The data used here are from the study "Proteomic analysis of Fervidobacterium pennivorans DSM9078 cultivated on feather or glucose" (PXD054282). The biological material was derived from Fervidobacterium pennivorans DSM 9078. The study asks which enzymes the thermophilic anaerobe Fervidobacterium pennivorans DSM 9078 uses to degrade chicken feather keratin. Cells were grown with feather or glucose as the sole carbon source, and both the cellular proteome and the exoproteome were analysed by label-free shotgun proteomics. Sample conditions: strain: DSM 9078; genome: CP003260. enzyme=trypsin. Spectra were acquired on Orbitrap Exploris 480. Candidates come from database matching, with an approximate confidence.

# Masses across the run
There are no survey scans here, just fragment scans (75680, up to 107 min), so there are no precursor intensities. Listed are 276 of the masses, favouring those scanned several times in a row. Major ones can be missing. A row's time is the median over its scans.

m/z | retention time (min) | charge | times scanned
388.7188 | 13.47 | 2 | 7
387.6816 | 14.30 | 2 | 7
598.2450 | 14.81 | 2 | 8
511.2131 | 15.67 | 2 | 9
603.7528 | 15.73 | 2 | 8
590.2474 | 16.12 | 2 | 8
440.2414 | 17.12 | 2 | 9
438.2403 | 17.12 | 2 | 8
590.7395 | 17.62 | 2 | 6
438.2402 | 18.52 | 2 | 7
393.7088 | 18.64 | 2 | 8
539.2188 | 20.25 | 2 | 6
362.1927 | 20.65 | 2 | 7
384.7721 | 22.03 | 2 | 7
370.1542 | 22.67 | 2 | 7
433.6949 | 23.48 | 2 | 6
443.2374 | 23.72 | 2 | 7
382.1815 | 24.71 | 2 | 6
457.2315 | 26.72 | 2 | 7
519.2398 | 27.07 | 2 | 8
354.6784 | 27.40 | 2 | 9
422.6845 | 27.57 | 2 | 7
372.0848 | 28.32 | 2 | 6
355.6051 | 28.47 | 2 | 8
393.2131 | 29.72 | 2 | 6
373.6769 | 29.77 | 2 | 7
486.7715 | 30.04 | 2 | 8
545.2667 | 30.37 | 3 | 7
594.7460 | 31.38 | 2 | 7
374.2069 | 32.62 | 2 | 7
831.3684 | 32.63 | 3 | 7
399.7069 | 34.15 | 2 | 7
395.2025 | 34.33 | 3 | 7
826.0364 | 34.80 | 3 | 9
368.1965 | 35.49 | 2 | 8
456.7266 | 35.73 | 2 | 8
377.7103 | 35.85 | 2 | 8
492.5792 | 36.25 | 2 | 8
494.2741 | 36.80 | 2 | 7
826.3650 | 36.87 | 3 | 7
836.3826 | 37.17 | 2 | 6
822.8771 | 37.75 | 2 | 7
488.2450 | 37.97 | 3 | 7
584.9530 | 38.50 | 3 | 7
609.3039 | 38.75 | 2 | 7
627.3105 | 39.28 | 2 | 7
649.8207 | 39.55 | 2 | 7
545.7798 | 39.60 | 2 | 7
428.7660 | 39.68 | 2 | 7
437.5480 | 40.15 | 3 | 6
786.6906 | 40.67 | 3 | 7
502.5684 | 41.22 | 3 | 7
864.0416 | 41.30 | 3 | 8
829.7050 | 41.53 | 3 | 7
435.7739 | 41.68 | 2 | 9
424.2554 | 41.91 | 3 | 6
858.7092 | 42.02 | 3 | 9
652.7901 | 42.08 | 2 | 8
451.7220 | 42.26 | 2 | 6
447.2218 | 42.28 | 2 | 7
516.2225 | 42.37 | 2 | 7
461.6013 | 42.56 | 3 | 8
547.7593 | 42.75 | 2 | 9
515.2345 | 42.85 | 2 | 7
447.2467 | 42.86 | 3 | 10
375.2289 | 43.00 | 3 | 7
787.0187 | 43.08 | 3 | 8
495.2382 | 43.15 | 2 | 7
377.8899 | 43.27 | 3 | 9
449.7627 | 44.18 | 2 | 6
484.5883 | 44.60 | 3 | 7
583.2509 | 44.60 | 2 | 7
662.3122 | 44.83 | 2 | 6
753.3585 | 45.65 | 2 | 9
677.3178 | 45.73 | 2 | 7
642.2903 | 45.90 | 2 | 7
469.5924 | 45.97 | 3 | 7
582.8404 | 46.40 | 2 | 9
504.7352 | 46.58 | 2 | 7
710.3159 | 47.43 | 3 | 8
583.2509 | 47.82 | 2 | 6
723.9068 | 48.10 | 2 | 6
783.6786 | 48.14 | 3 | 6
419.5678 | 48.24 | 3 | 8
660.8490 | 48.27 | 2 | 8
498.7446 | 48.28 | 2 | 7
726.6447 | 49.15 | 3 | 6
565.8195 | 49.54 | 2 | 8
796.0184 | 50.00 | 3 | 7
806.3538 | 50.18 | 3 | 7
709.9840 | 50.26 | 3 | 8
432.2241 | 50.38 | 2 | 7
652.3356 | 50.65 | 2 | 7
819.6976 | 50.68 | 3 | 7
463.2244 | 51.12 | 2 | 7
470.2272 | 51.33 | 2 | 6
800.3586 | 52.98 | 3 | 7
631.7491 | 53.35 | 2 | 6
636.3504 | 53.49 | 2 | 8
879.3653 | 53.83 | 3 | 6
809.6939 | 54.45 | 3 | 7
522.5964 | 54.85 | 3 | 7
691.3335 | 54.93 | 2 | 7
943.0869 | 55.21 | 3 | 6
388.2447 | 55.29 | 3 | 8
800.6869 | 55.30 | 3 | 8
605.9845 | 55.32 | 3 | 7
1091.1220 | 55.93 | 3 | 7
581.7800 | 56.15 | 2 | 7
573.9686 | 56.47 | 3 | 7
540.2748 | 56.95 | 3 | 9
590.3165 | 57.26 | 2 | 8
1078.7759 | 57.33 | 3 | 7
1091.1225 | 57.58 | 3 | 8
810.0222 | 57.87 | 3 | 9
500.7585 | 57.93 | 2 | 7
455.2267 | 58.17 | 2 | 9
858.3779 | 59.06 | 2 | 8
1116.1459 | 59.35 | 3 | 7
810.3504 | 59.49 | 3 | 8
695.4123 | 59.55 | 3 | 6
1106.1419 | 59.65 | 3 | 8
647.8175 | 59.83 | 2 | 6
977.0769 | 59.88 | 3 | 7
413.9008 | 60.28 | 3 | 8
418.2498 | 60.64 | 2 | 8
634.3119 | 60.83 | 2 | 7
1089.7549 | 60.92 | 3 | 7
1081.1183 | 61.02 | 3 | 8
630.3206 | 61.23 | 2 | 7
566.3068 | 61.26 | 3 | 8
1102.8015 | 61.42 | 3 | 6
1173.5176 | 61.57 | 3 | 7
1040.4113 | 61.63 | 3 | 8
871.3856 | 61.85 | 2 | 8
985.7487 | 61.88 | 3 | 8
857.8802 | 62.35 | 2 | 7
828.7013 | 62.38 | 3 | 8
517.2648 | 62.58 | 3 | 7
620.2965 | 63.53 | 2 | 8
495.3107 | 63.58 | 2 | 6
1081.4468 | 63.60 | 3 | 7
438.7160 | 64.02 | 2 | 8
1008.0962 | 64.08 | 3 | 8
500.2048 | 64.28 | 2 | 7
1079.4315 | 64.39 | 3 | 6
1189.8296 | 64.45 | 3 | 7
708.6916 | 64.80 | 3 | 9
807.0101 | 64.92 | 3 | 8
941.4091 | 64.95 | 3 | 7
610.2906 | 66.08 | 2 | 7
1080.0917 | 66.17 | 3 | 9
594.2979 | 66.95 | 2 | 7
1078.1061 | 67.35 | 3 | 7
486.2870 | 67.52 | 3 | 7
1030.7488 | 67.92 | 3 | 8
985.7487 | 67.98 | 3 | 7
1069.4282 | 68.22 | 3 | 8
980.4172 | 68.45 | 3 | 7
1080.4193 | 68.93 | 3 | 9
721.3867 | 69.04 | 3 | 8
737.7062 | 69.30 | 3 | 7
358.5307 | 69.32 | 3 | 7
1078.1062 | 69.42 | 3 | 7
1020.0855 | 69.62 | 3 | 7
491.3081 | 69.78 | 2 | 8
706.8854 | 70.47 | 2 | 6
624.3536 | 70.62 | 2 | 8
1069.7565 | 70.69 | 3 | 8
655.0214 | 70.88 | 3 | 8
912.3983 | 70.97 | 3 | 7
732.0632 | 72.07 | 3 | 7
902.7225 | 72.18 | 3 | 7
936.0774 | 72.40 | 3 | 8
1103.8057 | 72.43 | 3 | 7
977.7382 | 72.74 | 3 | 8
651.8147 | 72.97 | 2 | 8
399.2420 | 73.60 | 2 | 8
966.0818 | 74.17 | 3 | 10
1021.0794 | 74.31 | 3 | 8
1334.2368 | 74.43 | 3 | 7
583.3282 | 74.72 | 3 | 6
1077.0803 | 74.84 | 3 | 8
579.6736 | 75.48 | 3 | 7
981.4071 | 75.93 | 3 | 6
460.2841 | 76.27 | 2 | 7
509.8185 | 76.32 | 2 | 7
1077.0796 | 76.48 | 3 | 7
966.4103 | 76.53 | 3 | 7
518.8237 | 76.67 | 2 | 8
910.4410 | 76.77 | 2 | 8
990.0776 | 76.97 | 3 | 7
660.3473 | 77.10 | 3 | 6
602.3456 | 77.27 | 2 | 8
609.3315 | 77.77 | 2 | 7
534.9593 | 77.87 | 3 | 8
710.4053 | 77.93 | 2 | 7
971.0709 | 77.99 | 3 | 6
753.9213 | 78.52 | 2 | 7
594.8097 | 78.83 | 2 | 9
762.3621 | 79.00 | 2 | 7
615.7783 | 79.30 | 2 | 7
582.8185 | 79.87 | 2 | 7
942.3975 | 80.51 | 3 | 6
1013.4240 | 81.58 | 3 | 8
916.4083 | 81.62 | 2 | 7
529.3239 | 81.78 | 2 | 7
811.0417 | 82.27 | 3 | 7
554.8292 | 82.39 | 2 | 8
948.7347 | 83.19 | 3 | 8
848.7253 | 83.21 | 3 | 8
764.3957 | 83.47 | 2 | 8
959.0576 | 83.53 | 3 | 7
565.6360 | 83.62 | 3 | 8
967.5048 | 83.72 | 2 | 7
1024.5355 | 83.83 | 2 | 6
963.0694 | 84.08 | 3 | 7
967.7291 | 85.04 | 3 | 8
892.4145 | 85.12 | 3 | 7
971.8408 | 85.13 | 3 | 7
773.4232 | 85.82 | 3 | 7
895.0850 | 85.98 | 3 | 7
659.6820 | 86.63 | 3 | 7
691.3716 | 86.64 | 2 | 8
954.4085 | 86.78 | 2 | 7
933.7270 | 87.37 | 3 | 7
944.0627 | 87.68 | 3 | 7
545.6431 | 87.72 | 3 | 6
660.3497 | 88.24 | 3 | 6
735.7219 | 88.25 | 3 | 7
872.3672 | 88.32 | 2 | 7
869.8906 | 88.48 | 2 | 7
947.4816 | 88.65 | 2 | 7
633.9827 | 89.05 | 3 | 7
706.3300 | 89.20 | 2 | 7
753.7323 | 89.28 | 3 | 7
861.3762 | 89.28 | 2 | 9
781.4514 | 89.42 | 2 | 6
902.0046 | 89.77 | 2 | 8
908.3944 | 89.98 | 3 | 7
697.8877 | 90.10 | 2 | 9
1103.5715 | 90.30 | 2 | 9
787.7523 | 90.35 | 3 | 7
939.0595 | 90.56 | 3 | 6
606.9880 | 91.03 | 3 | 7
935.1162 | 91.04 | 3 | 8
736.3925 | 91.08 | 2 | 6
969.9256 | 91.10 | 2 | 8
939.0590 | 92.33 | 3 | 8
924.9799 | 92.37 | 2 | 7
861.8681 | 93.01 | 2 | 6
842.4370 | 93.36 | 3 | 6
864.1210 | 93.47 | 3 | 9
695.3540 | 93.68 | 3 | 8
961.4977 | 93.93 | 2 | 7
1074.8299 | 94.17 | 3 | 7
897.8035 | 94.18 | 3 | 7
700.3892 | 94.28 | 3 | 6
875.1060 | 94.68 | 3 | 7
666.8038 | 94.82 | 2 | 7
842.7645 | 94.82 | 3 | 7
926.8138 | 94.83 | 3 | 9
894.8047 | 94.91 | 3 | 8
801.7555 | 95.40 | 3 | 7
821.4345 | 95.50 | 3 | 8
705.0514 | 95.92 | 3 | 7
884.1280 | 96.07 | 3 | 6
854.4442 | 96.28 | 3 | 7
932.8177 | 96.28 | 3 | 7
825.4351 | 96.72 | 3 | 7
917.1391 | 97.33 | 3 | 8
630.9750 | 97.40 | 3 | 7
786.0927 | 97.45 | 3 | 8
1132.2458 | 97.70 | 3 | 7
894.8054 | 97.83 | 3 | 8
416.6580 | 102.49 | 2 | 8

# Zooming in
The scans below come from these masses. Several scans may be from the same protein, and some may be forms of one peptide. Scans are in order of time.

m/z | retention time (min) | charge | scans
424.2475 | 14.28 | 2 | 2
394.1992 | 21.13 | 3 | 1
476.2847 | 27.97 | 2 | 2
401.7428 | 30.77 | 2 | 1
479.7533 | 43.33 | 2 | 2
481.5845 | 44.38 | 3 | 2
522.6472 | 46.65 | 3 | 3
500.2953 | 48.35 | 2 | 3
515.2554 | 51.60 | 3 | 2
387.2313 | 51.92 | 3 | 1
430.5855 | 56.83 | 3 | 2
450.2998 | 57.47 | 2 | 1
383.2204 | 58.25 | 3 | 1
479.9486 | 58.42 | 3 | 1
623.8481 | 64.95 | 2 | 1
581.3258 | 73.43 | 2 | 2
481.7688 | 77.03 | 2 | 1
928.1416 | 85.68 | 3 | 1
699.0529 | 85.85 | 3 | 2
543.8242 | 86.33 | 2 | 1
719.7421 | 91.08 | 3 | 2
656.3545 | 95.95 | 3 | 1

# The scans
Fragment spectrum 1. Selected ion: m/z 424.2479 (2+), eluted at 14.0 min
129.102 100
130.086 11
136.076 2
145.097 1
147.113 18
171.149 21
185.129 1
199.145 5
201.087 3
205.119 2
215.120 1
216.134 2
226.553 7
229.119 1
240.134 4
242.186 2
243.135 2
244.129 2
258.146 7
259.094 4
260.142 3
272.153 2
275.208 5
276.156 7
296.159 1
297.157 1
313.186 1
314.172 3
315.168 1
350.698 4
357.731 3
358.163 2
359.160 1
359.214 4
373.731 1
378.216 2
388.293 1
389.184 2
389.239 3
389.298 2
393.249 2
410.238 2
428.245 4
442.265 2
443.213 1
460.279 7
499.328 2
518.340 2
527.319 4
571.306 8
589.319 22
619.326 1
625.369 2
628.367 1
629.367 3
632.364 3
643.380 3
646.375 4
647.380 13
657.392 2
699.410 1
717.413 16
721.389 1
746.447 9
Possible sequences: unidentified

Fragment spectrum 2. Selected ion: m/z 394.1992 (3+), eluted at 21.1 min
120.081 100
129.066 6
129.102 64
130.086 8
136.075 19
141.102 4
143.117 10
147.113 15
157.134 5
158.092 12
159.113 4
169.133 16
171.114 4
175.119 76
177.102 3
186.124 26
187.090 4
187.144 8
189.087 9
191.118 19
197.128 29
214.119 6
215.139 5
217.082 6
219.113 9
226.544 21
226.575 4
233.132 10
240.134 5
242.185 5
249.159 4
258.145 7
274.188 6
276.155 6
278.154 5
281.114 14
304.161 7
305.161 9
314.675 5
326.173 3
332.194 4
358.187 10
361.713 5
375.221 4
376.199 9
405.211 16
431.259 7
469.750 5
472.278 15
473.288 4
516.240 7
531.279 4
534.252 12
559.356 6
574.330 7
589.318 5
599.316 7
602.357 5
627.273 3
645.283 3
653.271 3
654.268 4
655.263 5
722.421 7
Possible sequences:
1. LKEFEETER (98%)
From: DNA mismatch repair protein MutS (mutS, H9UDG6)
Fragment annotation: imm. F (120.08), y1 (175.12), y3 (405.21), y1-NH3 (158.09), y4 (534.25), y4-H2O (516.24), y2 (304.16), b2 (242.19), y5-H2O (645.28)

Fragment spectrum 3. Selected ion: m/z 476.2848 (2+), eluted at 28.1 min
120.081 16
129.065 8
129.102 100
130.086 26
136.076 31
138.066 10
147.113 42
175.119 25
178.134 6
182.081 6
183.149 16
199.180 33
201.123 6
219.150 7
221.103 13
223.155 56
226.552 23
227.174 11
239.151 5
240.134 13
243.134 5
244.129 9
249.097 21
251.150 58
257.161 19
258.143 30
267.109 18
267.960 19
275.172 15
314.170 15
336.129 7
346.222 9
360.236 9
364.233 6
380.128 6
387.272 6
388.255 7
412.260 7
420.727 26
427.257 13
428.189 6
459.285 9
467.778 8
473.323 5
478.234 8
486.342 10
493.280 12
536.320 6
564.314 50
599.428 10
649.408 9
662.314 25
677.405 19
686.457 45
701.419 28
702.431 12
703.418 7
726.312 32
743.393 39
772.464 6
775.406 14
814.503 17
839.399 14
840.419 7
Possible sequences:
1. HLLEAIQK (99%)
From: UDP-N-acetylmuramyl-tripeptide synthetase (murE, H9UAV4)
Fragment annotation: y1-H2O (129.10), b2 (251.15), a2 (223.16), b5 (564.31), y1 (147.11), y2-NH3 (258.14), y6 (701.42), y1-NH3 (130.09), y2-H2O (257.16), b6 (677.41), y7 (814.50), internal LEA (314.17), y2 (275.17), internal LLEA (427.26), b4 (493.28), b3-H2O (346.22), y3 (388.26), a5 (536.32), b3 (364.23)

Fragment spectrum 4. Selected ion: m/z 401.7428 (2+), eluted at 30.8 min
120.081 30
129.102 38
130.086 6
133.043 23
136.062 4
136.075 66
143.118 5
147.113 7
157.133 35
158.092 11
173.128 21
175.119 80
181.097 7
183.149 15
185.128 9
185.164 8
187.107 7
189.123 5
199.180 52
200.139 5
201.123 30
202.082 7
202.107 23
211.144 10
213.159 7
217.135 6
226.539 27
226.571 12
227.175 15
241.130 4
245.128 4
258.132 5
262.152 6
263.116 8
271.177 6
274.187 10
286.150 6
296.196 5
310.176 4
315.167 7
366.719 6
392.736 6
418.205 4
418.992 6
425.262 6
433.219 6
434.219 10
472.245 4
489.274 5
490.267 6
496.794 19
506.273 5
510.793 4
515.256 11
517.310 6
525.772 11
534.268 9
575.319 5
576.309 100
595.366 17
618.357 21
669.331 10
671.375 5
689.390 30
Possible sequences:
1. LLSNLSR (95%)
From: ABC-type dipeptide/oligopeptide/nickel transport system, permease component (Ferpe_0408, H9UAK5)
Fragment annotation: y5 (576.31), y1 (175.12), a2 (199.18), y6 (689.39), b2 (227.18), y1-NH3 (158.09), internal LSN (315.17), y2 (262.15), parent-H2O²⁺ (392.74), y6-H2O (671.38), y4 (489.27), b3-H2O (296.20), y4-NH3 (472.25), y2-NH3 (245.13)

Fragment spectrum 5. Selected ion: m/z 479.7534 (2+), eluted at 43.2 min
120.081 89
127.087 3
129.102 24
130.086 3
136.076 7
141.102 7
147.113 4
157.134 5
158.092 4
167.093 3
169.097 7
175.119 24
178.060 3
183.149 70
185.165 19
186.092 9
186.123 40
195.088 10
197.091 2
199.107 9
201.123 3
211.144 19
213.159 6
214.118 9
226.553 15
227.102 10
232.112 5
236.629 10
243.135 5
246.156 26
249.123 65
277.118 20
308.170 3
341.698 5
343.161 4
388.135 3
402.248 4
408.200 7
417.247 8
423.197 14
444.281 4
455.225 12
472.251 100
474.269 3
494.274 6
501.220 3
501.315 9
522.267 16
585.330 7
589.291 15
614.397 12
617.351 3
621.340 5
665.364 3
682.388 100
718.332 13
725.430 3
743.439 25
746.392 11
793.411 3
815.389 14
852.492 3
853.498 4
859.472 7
Possible sequences:
1. FEPIPEAR (99%)
From: UDP-N-acetylmuramyl-tripeptide synthetase (murE, H9UAV4)
Fragment annotation: y6 (682.39), y4 (472.25), imm. F (120.08), internal PI-CO (183.15), a2 (249.12), y2 (246.16), y1 (175.12), b2 (277.12), internal PI (211.14), y4-NH3 (455.23), y4²⁺ (236.63), internal EP (227.10), internal EP-CO (199.11), y5 (585.33), y6²⁺ (341.70), y1-NH3 (158.09), y6-NH3 (665.36)
Looks chimeric with: NVEIVINR (2+, m/z 478.78): b2 (214.12), b3 (343.16), y3 (402.25), y4 (501.32), y5 (614.40), y6 (743.44)

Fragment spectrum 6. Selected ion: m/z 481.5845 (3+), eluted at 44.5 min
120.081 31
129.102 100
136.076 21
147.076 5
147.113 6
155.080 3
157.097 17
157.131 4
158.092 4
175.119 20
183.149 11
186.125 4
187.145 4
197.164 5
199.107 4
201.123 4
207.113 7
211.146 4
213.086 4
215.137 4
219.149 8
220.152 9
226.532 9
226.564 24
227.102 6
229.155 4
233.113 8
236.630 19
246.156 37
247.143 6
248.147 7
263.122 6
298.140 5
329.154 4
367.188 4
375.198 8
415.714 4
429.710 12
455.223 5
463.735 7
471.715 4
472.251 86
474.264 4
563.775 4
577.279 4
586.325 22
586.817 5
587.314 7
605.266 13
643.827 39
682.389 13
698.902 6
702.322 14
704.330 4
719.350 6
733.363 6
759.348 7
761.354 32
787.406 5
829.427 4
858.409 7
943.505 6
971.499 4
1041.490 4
Compared with scan 5, this peptide measures about 484.24 Da heavier. The peaks in common include that scan's y1, y2, y4, y4²⁺ and y6. Moved by the same mass: scan 5's b2 to 761.35 (b7 here).
Possible sequences:
1. GVDGRFEPIPEAR (99%)
From: UDP-N-acetylmuramyl-tripeptide synthetase (murE, H9UAV4)
Fragment annotation: a2 (129.10), y4 (472.25), y11²⁺ (643.83), y2 (246.16), b7 (761.35), imm. F (120.08), y1 (175.12), y4²⁺ (236.63), b2 (157.10), y6 (682.39), b8²⁺ (429.71), internal PI-CO (183.15), y3 (375.20), b8 (858.41), a7 (733.36), a9 (943.51), internal EP (227.10), y4-NH3 (455.22), internal PEA (298.14), internal PI (211.15), y1-NH3 (158.09), internal EP-CO (199.11), internal DGR (329.15), b9 (971.50)

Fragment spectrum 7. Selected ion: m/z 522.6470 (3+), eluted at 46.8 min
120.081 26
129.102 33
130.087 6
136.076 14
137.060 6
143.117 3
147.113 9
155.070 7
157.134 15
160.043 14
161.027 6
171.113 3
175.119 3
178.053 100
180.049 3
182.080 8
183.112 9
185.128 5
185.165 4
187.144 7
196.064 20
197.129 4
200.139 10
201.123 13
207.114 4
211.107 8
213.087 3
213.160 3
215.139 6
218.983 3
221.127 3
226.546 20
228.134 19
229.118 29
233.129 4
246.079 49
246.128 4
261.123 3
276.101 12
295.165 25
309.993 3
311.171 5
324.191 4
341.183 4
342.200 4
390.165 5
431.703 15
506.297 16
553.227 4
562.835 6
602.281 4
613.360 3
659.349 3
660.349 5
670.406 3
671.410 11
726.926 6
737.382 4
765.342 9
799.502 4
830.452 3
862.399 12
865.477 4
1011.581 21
Possible sequences:
1. INLTLPDKPGELKK (99%)
From: Mg/Co/Ni transporter MgtE with CBS domain (Ferpe_1501, H9UDH7)
Fragment annotation: y1-H2O (129.10), y9 (1011.58), b2 (228.13), y9²⁺ (506.30), y6 (671.41), a2 (200.14), y1 (147.11), b2-NH3 (211.11), y1-NH3 (130.09), y10²⁺ (562.84), y13²⁺ (726.93), y7 (799.50), b3-NH3 (324.19), y11²⁺ (613.36)

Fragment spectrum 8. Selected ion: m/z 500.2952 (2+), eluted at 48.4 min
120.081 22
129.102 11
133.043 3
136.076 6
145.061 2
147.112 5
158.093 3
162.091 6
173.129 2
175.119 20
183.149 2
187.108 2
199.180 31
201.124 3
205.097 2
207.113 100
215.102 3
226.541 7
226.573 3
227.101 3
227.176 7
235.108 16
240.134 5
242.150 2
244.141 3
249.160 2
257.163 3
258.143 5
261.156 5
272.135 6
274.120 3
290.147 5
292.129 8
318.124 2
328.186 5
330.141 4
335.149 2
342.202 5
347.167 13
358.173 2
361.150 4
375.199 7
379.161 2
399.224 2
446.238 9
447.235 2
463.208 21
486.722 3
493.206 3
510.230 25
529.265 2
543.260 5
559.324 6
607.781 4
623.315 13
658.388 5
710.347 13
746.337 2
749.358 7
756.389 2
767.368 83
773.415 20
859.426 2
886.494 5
Possible sequences:
1. IIDVLANNK (99%)
From: Mg/Co/Ni transporter MgtE with CBS domain (Ferpe_1501, H9UDH7)
Fragment annotation: a2 (199.18), y7 (773.42), y1-H2O (129.10), y4 (446.24), y3 (375.20), b2 (227.18), y5 (559.32), y1 (147.11), y8 (886.49), b3 (342.20), y2 (261.16), y6 (658.39), y7-NH3 (756.39), y3-NH3 (358.17)

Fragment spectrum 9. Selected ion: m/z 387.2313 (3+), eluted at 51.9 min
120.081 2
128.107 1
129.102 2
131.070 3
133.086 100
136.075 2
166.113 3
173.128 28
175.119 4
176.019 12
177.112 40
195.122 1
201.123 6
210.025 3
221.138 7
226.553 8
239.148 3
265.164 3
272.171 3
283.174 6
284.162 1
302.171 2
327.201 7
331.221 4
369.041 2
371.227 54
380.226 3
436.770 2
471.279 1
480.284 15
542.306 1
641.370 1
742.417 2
Possible sequences:
1. SLSLTVLDRR (99%)
From: UDP-N-acetylmuramyl-tripeptide synthetase (murE, H9UAV4)
Fragment annotation: y6-H2O²⁺ (371.23), a2 (173.13), y8²⁺ (480.28), b2 (201.12), y1 (175.12), y2 (331.22), y2²⁺ (166.11), y6²⁺ (380.23), y7²⁺ (436.77), internal SLT (302.17), y6-NH3 (742.42), y4-NH3 (542.31), y8-H2O²⁺ (471.28), y5-NH3 (641.37), internal SLT-H2O (284.16)

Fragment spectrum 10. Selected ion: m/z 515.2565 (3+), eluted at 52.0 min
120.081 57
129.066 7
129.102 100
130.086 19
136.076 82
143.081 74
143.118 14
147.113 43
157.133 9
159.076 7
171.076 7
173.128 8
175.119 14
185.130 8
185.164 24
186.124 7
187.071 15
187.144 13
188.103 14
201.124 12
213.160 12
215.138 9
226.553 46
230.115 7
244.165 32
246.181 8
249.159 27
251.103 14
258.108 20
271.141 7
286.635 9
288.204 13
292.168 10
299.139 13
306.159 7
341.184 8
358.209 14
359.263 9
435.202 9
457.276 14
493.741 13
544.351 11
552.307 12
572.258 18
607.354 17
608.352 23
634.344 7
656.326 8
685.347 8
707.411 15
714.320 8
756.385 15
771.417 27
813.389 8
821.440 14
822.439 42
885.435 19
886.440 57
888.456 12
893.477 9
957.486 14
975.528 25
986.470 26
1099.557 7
Possible sequences:
1. NTQTITEALHEMR (90%)
From: Mg/Co/Ni transporter MgtE with CBS domain (Ferpe_1501, H9UDH7)
Fragment annotation: y8 (986.47), y7 (885.44), y4 (572.26), y6 (756.39), y1 (175.12), a2 (188.10), y8²⁺ (493.74), y3 (435.20), y4²⁺ (286.64), y5 (685.35), y11-NH3²⁺ (656.33), y2 (306.16), y9 (1099.56)

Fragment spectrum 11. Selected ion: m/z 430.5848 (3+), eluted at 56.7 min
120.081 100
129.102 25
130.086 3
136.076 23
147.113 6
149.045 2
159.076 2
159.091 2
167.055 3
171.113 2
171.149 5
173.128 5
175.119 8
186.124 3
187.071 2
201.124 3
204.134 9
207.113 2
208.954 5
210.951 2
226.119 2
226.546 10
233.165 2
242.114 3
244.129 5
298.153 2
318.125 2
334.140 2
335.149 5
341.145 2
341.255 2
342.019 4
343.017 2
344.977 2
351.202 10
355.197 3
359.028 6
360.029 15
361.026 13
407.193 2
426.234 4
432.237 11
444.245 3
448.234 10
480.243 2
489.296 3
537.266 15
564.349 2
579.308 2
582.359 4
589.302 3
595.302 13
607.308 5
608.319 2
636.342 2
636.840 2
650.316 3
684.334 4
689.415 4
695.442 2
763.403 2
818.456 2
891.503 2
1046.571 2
Possible sequences:
1. KVIPGSLFIC[Carbamidomethyl]R (99%)
From: UDP-N-acetylmuramyl-tripeptide synthetase (murE, H9UAV4)
Fragment annotation: imm. F (120.08), y4 (595.30), y3 (448.23), y1 (175.12), y2 (335.15), b6 (582.36), internal IPGS (355.20), internal PGS (242.11), b3 (341.26), b6-H2O (564.35), b7 (695.44), y4²⁺ (298.15), y2-NH3 (318.13)
Looks chimeric with: KDLSYFGEFGK (3+, m/z 430.88): y1 (147.11), y2 (204.13), b2 (244.13), y3 (351.20), b4 (444.25), y4 (480.24), y5 (537.27), b5 (607.31), y6 (684.33)

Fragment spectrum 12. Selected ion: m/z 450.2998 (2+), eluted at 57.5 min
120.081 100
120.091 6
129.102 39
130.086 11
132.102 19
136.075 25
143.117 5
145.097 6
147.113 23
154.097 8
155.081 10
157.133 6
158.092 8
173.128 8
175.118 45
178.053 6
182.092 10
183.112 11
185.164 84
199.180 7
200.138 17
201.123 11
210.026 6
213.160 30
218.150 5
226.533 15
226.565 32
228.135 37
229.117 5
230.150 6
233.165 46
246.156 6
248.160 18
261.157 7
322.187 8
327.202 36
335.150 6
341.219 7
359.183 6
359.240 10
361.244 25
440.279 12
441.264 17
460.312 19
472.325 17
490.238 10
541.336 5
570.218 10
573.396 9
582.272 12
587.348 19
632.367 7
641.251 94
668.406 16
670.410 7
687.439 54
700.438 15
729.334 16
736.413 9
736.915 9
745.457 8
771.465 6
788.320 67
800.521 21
Possible sequences:
1. VLNIVLTK (99%)
From: DNA mismatch repair protein MutS (mutS, H9UDG6)
Fragment annotation: a2 (185.16), y6 (687.44), y1-H2O (129.10), b3 (327.20), b2 (213.16), y3 (361.24), y1 (147.11), y7 (800.52), y4 (460.31), y2 (248.16), y1-NH3 (130.09), y5 (573.40), internal LNI (341.22), y6-NH3 (670.41), y2-H2O (230.15)

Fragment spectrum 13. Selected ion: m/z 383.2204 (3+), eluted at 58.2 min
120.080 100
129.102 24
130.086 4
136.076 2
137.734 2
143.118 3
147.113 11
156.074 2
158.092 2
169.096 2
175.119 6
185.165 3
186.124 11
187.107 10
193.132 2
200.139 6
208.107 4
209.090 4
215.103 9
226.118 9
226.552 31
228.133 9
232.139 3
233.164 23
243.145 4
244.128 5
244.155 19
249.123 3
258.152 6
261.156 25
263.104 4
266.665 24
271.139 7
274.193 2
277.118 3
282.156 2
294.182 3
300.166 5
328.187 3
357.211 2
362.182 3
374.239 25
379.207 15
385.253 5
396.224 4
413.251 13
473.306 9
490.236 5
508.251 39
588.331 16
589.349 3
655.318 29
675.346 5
Possible sequences:
1. GKNLFDVLNK (99%)
From: DNA mismatch repair protein MutS (mutS, H9UDG6)
Fragment annotation: imm. F (120.08), y3 (374.24), y2 (261.16), y1-H2O (129.10), y5 (588.33), b4 (413.25), y1 (147.11), b2 (186.12), internal DV-CO (187.11), internal NL (228.13), internal DV (215.10), y4 (473.31), internal NL-CO (200.14), b3 (300.17), y2-NH3 (244.13), a4 (385.25), b6 (675.35), b4-NH3 (396.22), y2-H2O (243.15), internal FD (263.10), y1-NH3 (130.09), internal DVL (328.19), y3-NH3 (357.21), b3-H2O (282.16), b2-NH3 (169.10)

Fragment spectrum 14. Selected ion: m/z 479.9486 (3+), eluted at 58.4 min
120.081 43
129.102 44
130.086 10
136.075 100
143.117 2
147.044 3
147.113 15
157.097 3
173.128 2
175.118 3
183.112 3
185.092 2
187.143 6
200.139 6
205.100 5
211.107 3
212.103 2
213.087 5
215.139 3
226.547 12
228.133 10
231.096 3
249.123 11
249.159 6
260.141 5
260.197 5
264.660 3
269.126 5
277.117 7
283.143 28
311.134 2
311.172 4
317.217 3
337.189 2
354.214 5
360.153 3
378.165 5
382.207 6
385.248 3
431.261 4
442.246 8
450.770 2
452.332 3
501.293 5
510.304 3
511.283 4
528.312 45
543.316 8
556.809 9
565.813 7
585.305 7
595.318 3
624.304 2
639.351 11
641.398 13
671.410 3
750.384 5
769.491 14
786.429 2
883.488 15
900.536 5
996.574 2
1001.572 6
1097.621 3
Against scan 7, the neutral mass is about 128.10 Da lighter. Shared peaks include that scan's b2 and y1. Moved by the same mass, divided by the ion's charge: that scan's y6 to 543.32 (y5 here), y7 to 671.41 (y6 here), y9 to 883.49 (y8 here), y9²⁺ to 442.25 (y8²⁺ here).
Possible sequences:
1. INLTLPDKPGELK (99%)
From: Mg/Co/Ni transporter MgtE with CBS domain (Ferpe_1501, H9UDH7)
Fragment annotation: y1-H2O (129.10), y8 (883.49), y1 (147.11), y1-NH3 (130.09), b2 (228.13), y8²⁺ (442.25), y5 (543.32), a2 (200.14), y2 (260.20), y6 (671.41), y10 (1097.62), b2-NH3 (211.11), y9 (996.57), y7 (786.43)
Looks chimeric with: YFETMKIPNGIK (3+, m/z 480.92): y3 (317.22), y4 (431.26), y5 (528.31), y6 (641.40), y7 (769.49), y8 (900.54)

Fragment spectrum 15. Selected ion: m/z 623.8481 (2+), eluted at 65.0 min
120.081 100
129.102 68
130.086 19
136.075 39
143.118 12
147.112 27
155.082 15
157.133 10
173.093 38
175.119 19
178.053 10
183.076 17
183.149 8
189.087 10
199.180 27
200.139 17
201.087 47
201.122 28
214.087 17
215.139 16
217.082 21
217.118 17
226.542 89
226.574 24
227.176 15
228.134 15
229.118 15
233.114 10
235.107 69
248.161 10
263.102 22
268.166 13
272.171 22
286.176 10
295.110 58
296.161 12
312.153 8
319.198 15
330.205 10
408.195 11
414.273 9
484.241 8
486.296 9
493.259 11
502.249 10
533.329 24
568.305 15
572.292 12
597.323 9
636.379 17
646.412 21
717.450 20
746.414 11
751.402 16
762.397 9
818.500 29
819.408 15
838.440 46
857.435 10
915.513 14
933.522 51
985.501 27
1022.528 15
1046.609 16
Possible sequences:
1. EAIDTAITLATK (99%)
From: UDP-N-acetylmuramyl-tripeptide synthetase (murE, H9UAV4)
Fragment annotation: y1-H2O (129.10), y9 (933.52), b2 (201.09), a2 (173.09), y8 (818.50), y1 (147.11), y5 (533.33), y6 (646.41), y7 (717.45), y1-NH3 (130.09), b2-H2O (183.08), y10 (1046.61), y3 (319.20), y9-H2O (915.51), b3-H2O (296.16), y2 (248.16), a3 (286.18), y4-H2O (414.27)

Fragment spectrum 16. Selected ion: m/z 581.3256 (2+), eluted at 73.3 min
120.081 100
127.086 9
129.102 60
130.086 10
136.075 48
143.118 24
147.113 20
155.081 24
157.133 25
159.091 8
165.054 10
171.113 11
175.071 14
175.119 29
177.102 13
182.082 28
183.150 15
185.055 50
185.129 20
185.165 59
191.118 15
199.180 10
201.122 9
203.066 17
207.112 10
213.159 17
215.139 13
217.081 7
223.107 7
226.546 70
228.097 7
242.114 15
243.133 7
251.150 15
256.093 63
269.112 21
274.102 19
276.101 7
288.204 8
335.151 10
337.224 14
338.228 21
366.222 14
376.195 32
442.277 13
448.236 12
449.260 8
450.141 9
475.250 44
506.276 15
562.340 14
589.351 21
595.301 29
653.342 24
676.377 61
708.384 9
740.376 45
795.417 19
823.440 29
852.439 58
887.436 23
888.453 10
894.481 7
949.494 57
Relative to scan 11, this peptide measures about 128.10 Da lighter. The peaks in common include scan 11's y1, y2, y3 and y4. Shifted by that mass: that scan's b3 to 213.16 (b2 here).
Possible sequences:
1. VIPGSLFIC[Carbamidomethyl]R (99%)
From: UDP-N-acetylmuramyl-tripeptide synthetase (murE, H9UAV4)
Fragment annotation: imm. F (120.08), a2 (185.17), y7 (852.44), y8 (949.49), y8²⁺ (475.25), y4 (595.30), y1 (175.12), y6 (795.42), b2 (213.16), internal PGS (242.11), y3 (448.24), y2 (335.15), y5 (708.38)

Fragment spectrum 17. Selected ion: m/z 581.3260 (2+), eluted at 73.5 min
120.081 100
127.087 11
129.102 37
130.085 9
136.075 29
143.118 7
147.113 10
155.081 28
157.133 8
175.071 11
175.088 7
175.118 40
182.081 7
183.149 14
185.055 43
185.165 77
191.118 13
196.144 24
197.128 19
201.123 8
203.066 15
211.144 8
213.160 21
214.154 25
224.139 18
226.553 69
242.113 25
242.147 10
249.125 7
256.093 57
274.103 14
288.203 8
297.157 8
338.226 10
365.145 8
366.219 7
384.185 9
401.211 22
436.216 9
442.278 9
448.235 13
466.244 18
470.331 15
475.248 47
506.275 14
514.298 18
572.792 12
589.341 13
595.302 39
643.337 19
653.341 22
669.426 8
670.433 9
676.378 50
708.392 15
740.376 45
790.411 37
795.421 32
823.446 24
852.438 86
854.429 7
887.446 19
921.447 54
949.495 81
Same precursor as scan 16 and at about the same time. Shared peaks include scan 16's y1, y3, y4, y5, y6, y7, y8 and y8²⁺.
Possible sequences:
1. VIPGSLFIC[Carbamidomethyl]R (99%)
From: UDP-N-acetylmuramyl-tripeptide synthetase (murE, H9UAV4)
Fragment annotation: imm. F (120.08), y7 (852.44), y8 (949.50), a2 (185.17), y8²⁺ (475.25), y1 (175.12), y4 (595.30), y6 (795.42), internal PGS (242.11), b2 (213.16), y8-H2O²⁺ (466.24), y5 (708.39), y3 (448.24)

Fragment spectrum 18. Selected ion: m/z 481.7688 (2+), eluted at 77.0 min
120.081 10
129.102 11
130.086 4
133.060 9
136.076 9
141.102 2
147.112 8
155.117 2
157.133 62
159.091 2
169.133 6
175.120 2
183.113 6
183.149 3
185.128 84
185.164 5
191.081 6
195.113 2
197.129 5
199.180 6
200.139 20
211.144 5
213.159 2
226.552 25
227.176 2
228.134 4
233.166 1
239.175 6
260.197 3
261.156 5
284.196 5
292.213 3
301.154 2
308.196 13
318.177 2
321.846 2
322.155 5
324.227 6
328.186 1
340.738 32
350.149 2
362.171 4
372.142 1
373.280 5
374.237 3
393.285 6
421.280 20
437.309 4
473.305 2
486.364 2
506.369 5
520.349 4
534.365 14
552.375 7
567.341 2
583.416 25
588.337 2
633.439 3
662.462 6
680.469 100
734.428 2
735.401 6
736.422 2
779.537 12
Relative to scan 13, this peptide measures about 185.12 Da lighter. Shared peaks include that scan's y1, y2, y3, y4 and y5. Moved by the same mass: scan 13's b4 to 228.13 (b2 here).
Possible sequences:
1. NLFDVLNK (90%)
From: DNA mismatch repair protein MutS (mutS, H9UDG6)
Fragment annotation: a2 (200.14), y1-H2O (129.10), imm. F (120.08), y1 (147.11), y6 (735.40), y2 (261.16), b2 (228.13), y1-NH3 (130.09), y3 (374.24), y5 (588.34), y4 (473.31)

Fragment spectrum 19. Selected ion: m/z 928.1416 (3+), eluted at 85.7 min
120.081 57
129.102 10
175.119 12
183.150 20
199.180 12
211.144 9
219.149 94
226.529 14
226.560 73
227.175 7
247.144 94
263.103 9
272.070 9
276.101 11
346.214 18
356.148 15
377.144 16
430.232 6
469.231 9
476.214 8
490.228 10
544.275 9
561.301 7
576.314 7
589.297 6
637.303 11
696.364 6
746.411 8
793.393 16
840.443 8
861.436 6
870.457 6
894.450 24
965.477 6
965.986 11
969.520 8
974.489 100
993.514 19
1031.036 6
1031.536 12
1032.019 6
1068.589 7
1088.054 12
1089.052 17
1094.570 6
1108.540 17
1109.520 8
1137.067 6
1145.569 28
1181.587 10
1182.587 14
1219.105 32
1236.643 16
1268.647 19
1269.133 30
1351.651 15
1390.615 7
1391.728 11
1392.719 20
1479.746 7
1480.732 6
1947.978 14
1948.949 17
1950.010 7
Possible sequences:
1. FVVFDNIPEELKDKDVTGVFNNSR (99%)
From: UDP-N-acetylmuramyl-tripeptide synthetase (murE, H9UAV4)
Fragment annotation: y17²⁺ (974.49), b2 (247.14), a2 (219.15), imm. F (120.08), y21²⁺ (1219.11), y20²⁺ (1145.57), y8 (894.45), internal IP-CO (183.15), y22²⁺ (1268.65), y9 (993.51), b3 (346.21), y10 (1108.54), internal FDN (377.14), y7 (793.39), y11 (1236.64), internal PEE (356.15), y12 (1351.65), y17 (1947.98), y1 (175.12), y19²⁺ (1088.05), y18²⁺ 13C (1031.54), y17-NH3²⁺ (965.99), y5 (637.30), y4 (490.23), internal IPEE (469.23), internal IP (211.14), internal FD (263.10), internal VFDN (476.21), y13 (1479.75), y17-H2O²⁺ (965.48), y18²⁺ (1031.04), y20-NH3²⁺ (1137.07), y15²⁺ (861.44)

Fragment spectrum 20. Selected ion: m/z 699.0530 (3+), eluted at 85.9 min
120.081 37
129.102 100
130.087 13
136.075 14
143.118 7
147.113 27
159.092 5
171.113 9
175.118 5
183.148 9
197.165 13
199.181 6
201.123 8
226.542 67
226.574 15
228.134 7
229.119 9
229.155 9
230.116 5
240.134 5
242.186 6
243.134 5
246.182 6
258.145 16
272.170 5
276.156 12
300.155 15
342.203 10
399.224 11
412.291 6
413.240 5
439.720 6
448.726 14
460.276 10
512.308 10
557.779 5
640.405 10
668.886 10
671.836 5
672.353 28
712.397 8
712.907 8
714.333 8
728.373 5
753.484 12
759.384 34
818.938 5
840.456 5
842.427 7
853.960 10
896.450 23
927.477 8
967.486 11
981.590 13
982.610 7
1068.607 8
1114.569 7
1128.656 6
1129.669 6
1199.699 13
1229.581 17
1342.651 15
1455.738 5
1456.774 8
Possible sequences:
1. KLGIEVIIDFAHSPDALEK (99%)
From: UDP-N-acetylmuramyl-tripeptide synthetase (murE, H9UAV4)
Fragment annotation: y1-H2O (129.10), imm. F (120.08), y7 (759.38), y6 (672.35), y1 (147.11), y8 (896.45), y11 (1229.58), y2-H2O (258.15), y12 (1342.65), internal GIE (300.16), y8²⁺ (448.73), b11 (1199.70), y1-NH3 (130.09), b9 (981.59), y2 (276.16), b7 (753.48), internal GIEV (399.22), y9 (967.49), b6 (640.41), b12²⁺ (668.89), internal IEV (342.20), b16²⁺ (853.96), y4 (460.28), internal EV (229.12), internal LG (171.11), y17²⁺ (927.48), b13²⁺ (712.40), internal EV-CO (201.12), internal LG-CO (143.12), y10 (1114.57), y15²⁺ (842.43), b4 (412.29), b2 (242.19), b10 13C (1129.67), b10 (1128.66), y8-H2O²⁺ (439.72), y13 (1455.74), internal LGIE (413.24), internal IE (243.13), y13²⁺ (728.37), y10²⁺ (557.78), y12²⁺ (671.84)

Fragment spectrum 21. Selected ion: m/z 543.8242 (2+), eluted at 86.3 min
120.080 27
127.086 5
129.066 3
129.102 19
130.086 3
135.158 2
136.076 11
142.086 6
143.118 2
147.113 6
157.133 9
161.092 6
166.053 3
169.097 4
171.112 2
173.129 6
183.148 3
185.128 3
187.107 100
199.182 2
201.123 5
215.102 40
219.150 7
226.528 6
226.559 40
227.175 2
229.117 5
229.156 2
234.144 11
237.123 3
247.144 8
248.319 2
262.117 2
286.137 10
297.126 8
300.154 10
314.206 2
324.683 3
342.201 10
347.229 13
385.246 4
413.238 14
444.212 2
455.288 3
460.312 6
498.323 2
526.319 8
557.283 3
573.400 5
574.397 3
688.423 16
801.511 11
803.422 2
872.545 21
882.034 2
Possible sequences:
1. DVALDIILSK (99%)
From: UDP-N-acetylmuramyl-tripeptide synthetase (murE, H9UAV4)
Fragment annotation: a2 (187.11), b2 (215.10), y8 (872.55), y1-H2O (129.10), y6 (688.42), internal ALDI (413.24), y3 (347.23), y2 (234.14), y7 (801.51), internal LDI (342.20), internal ALD (300.15), b3 (286.14), internal AL-CO (157.13), y1 (147.11), y4 (460.31), internal LS-CO (173.13), internal LS (201.12), y5 (573.40), internal LD (229.12), internal LDII (455.29), y1-NH3 (130.09), internal AL (185.13), internal II (227.18), internal II-CO (199.18), internal ILS (314.21), internal VA-CO (143.12), internal VA (171.11)

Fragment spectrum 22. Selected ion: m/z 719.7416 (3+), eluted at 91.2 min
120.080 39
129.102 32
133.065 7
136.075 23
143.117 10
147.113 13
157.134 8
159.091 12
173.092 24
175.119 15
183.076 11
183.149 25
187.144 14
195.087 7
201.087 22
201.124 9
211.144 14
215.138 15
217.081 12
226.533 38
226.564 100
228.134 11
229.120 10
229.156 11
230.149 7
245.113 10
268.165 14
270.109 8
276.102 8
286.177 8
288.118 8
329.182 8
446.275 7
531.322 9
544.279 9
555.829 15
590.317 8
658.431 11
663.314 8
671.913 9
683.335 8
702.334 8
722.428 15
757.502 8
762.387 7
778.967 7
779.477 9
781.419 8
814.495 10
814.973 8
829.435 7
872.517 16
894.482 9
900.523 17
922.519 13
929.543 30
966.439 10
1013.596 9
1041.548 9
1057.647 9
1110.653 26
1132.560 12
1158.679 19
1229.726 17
Compared with scan 15, the neutral mass is about 910.52 Da heavier. The peaks in common include scan 15's b2. Shifted by that mass: that scan's y1 to 1057.65 (y10 here), y2 to 1158.68 (y11 here), y3 to 1229.73 (y12 here).
Possible sequences:
1. EAIDTAITLATKGDVVLITGR (99%)
From: UDP-N-acetylmuramyl-tripeptide synthetase (murE, H9UAV4)
Fragment annotation: y9 (929.54), a2 (173.09), b2 (201.09), y11 (1158.68), y12 (1229.73), y8 (872.52), y14²⁺ (722.43), y1 (175.12), y18²⁺ (922.52), b2-H2O (183.08), y6 (658.43), y16²⁺ (814.50), y10 (1057.65), y13²⁺ (671.91), internal DTA-H2O (270.11), a3 (286.18), y7 (757.50), internal DTA (288.12), y4 (446.28), y15²⁺ (778.97)

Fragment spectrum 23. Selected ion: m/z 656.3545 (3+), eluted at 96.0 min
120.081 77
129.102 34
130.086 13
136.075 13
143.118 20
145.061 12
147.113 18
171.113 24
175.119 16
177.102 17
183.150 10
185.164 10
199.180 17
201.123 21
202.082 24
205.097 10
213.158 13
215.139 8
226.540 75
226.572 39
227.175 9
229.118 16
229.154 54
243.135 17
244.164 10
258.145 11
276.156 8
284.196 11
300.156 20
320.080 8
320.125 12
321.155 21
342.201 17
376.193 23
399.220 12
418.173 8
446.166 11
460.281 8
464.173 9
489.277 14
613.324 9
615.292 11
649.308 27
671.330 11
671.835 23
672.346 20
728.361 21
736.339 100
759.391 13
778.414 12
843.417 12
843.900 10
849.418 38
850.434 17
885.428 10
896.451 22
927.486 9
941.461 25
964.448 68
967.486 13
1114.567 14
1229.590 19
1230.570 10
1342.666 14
Against scan 20, this peptide measures about 128.10 Da lighter. Shared peaks include scan 20's y7, y8, y9, y10, y11, y12, y12²⁺ and y17²⁺. Shifted by that mass: scan 20's b4 to 284.20 (b3 here).
Possible sequences:
1. LGIEVIIDFAHSPDALEK (99%)
From: UDP-N-acetylmuramyl-tripeptide synthetase (murE, H9UAV4)
Fragment annotation: imm. F (120.08), y1-H2O (129.10), b2 (171.11), y12²⁺ (671.84), y8 (896.45), internal GIE (300.16), a2 (143.12), y11 (1229.59), y1 (147.11), internal IEV (342.20), y10 (1114.57), y12 (1342.67), y9 (967.49), y7 (759.39), y1-NH3 (130.09), b3 (284.20), y11²⁺ (615.29), y2-H2O (258.15), y17²⁺ (927.49), y4 (460.28), y2 (276.16)

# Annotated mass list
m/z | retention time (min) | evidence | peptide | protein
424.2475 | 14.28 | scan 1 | no label | -
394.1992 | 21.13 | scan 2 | LKEFEETER | mutS
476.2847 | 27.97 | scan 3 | HLLEAIQK | murE
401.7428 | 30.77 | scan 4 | LLSNLSR | ABC-type dipeptide/oligopeptide/nickel transport system, permease component (H9UAK5)
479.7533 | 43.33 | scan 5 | FEPIPEAR | murE
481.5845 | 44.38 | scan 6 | GVDGRFEPIPEAR | murE
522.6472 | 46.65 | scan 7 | INLTLPDKPGELKK | Mg/Co/Ni transporter MgtE with CBS domain (H9UDH7)
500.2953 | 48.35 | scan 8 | IIDVLANNK | Mg/Co/Ni transporter MgtE with CBS domain (H9UDH7)
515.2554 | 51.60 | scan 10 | NTQTITEALHEMR | Mg/Co/Ni transporter MgtE with CBS domain (H9UDH7)
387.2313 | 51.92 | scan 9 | SLSLTVLDRR | murE
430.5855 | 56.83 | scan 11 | KVIPGSLFIC[Carbamidomethyl]R | murE
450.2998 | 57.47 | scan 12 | VLNIVLTK | mutS
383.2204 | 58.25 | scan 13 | GKNLFDVLNK | mutS
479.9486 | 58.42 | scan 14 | INLTLPDKPGELK | Mg/Co/Ni transporter MgtE with CBS domain (H9UDH7)
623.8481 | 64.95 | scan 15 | EAIDTAITLATK | murE
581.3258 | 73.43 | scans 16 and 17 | VIPGSLFIC[Carbamidomethyl]R | murE
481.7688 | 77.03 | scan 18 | NLFDVLNK | mutS
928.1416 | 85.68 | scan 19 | FVVFDNIPEELKDKDVTGVFNNSR | murE
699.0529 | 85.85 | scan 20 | KLGIEVIIDFAHSPDALEK | murE
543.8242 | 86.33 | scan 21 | DVALDIILSK | murE
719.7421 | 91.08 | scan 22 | EAIDTAITLATKGDVVLITGR | murE
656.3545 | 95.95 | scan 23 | LGIEVIIDFAHSPDALEK | murE

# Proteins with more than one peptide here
- Scans 2, 12, 13 and 18: 4 peptides of DNA mismatch repair protein MutS (mutS, H9UDG6). These scans cover residues 62-69, 286-295 and 446-454 of its 829 residues.
- Scans 3, 5, 6, 9, 11, 15, 16, 17, 19, 20, 21, 22 and 23: 12 peptides of UDP-N-acetylmuramyl-tripeptide synthetase (murE, H9UAV4). These scans cover residues 5-47, 329-360, 429-459 and 479-488 of its 499 residues.
- Scans 7, 8, 10 and 14: 4 peptides of Mg/Co/Ni transporter MgtE with CBS domain (Ferpe_1501, H9UDH7). These scans cover residues 16-28 and 129-151 of its 201 residues.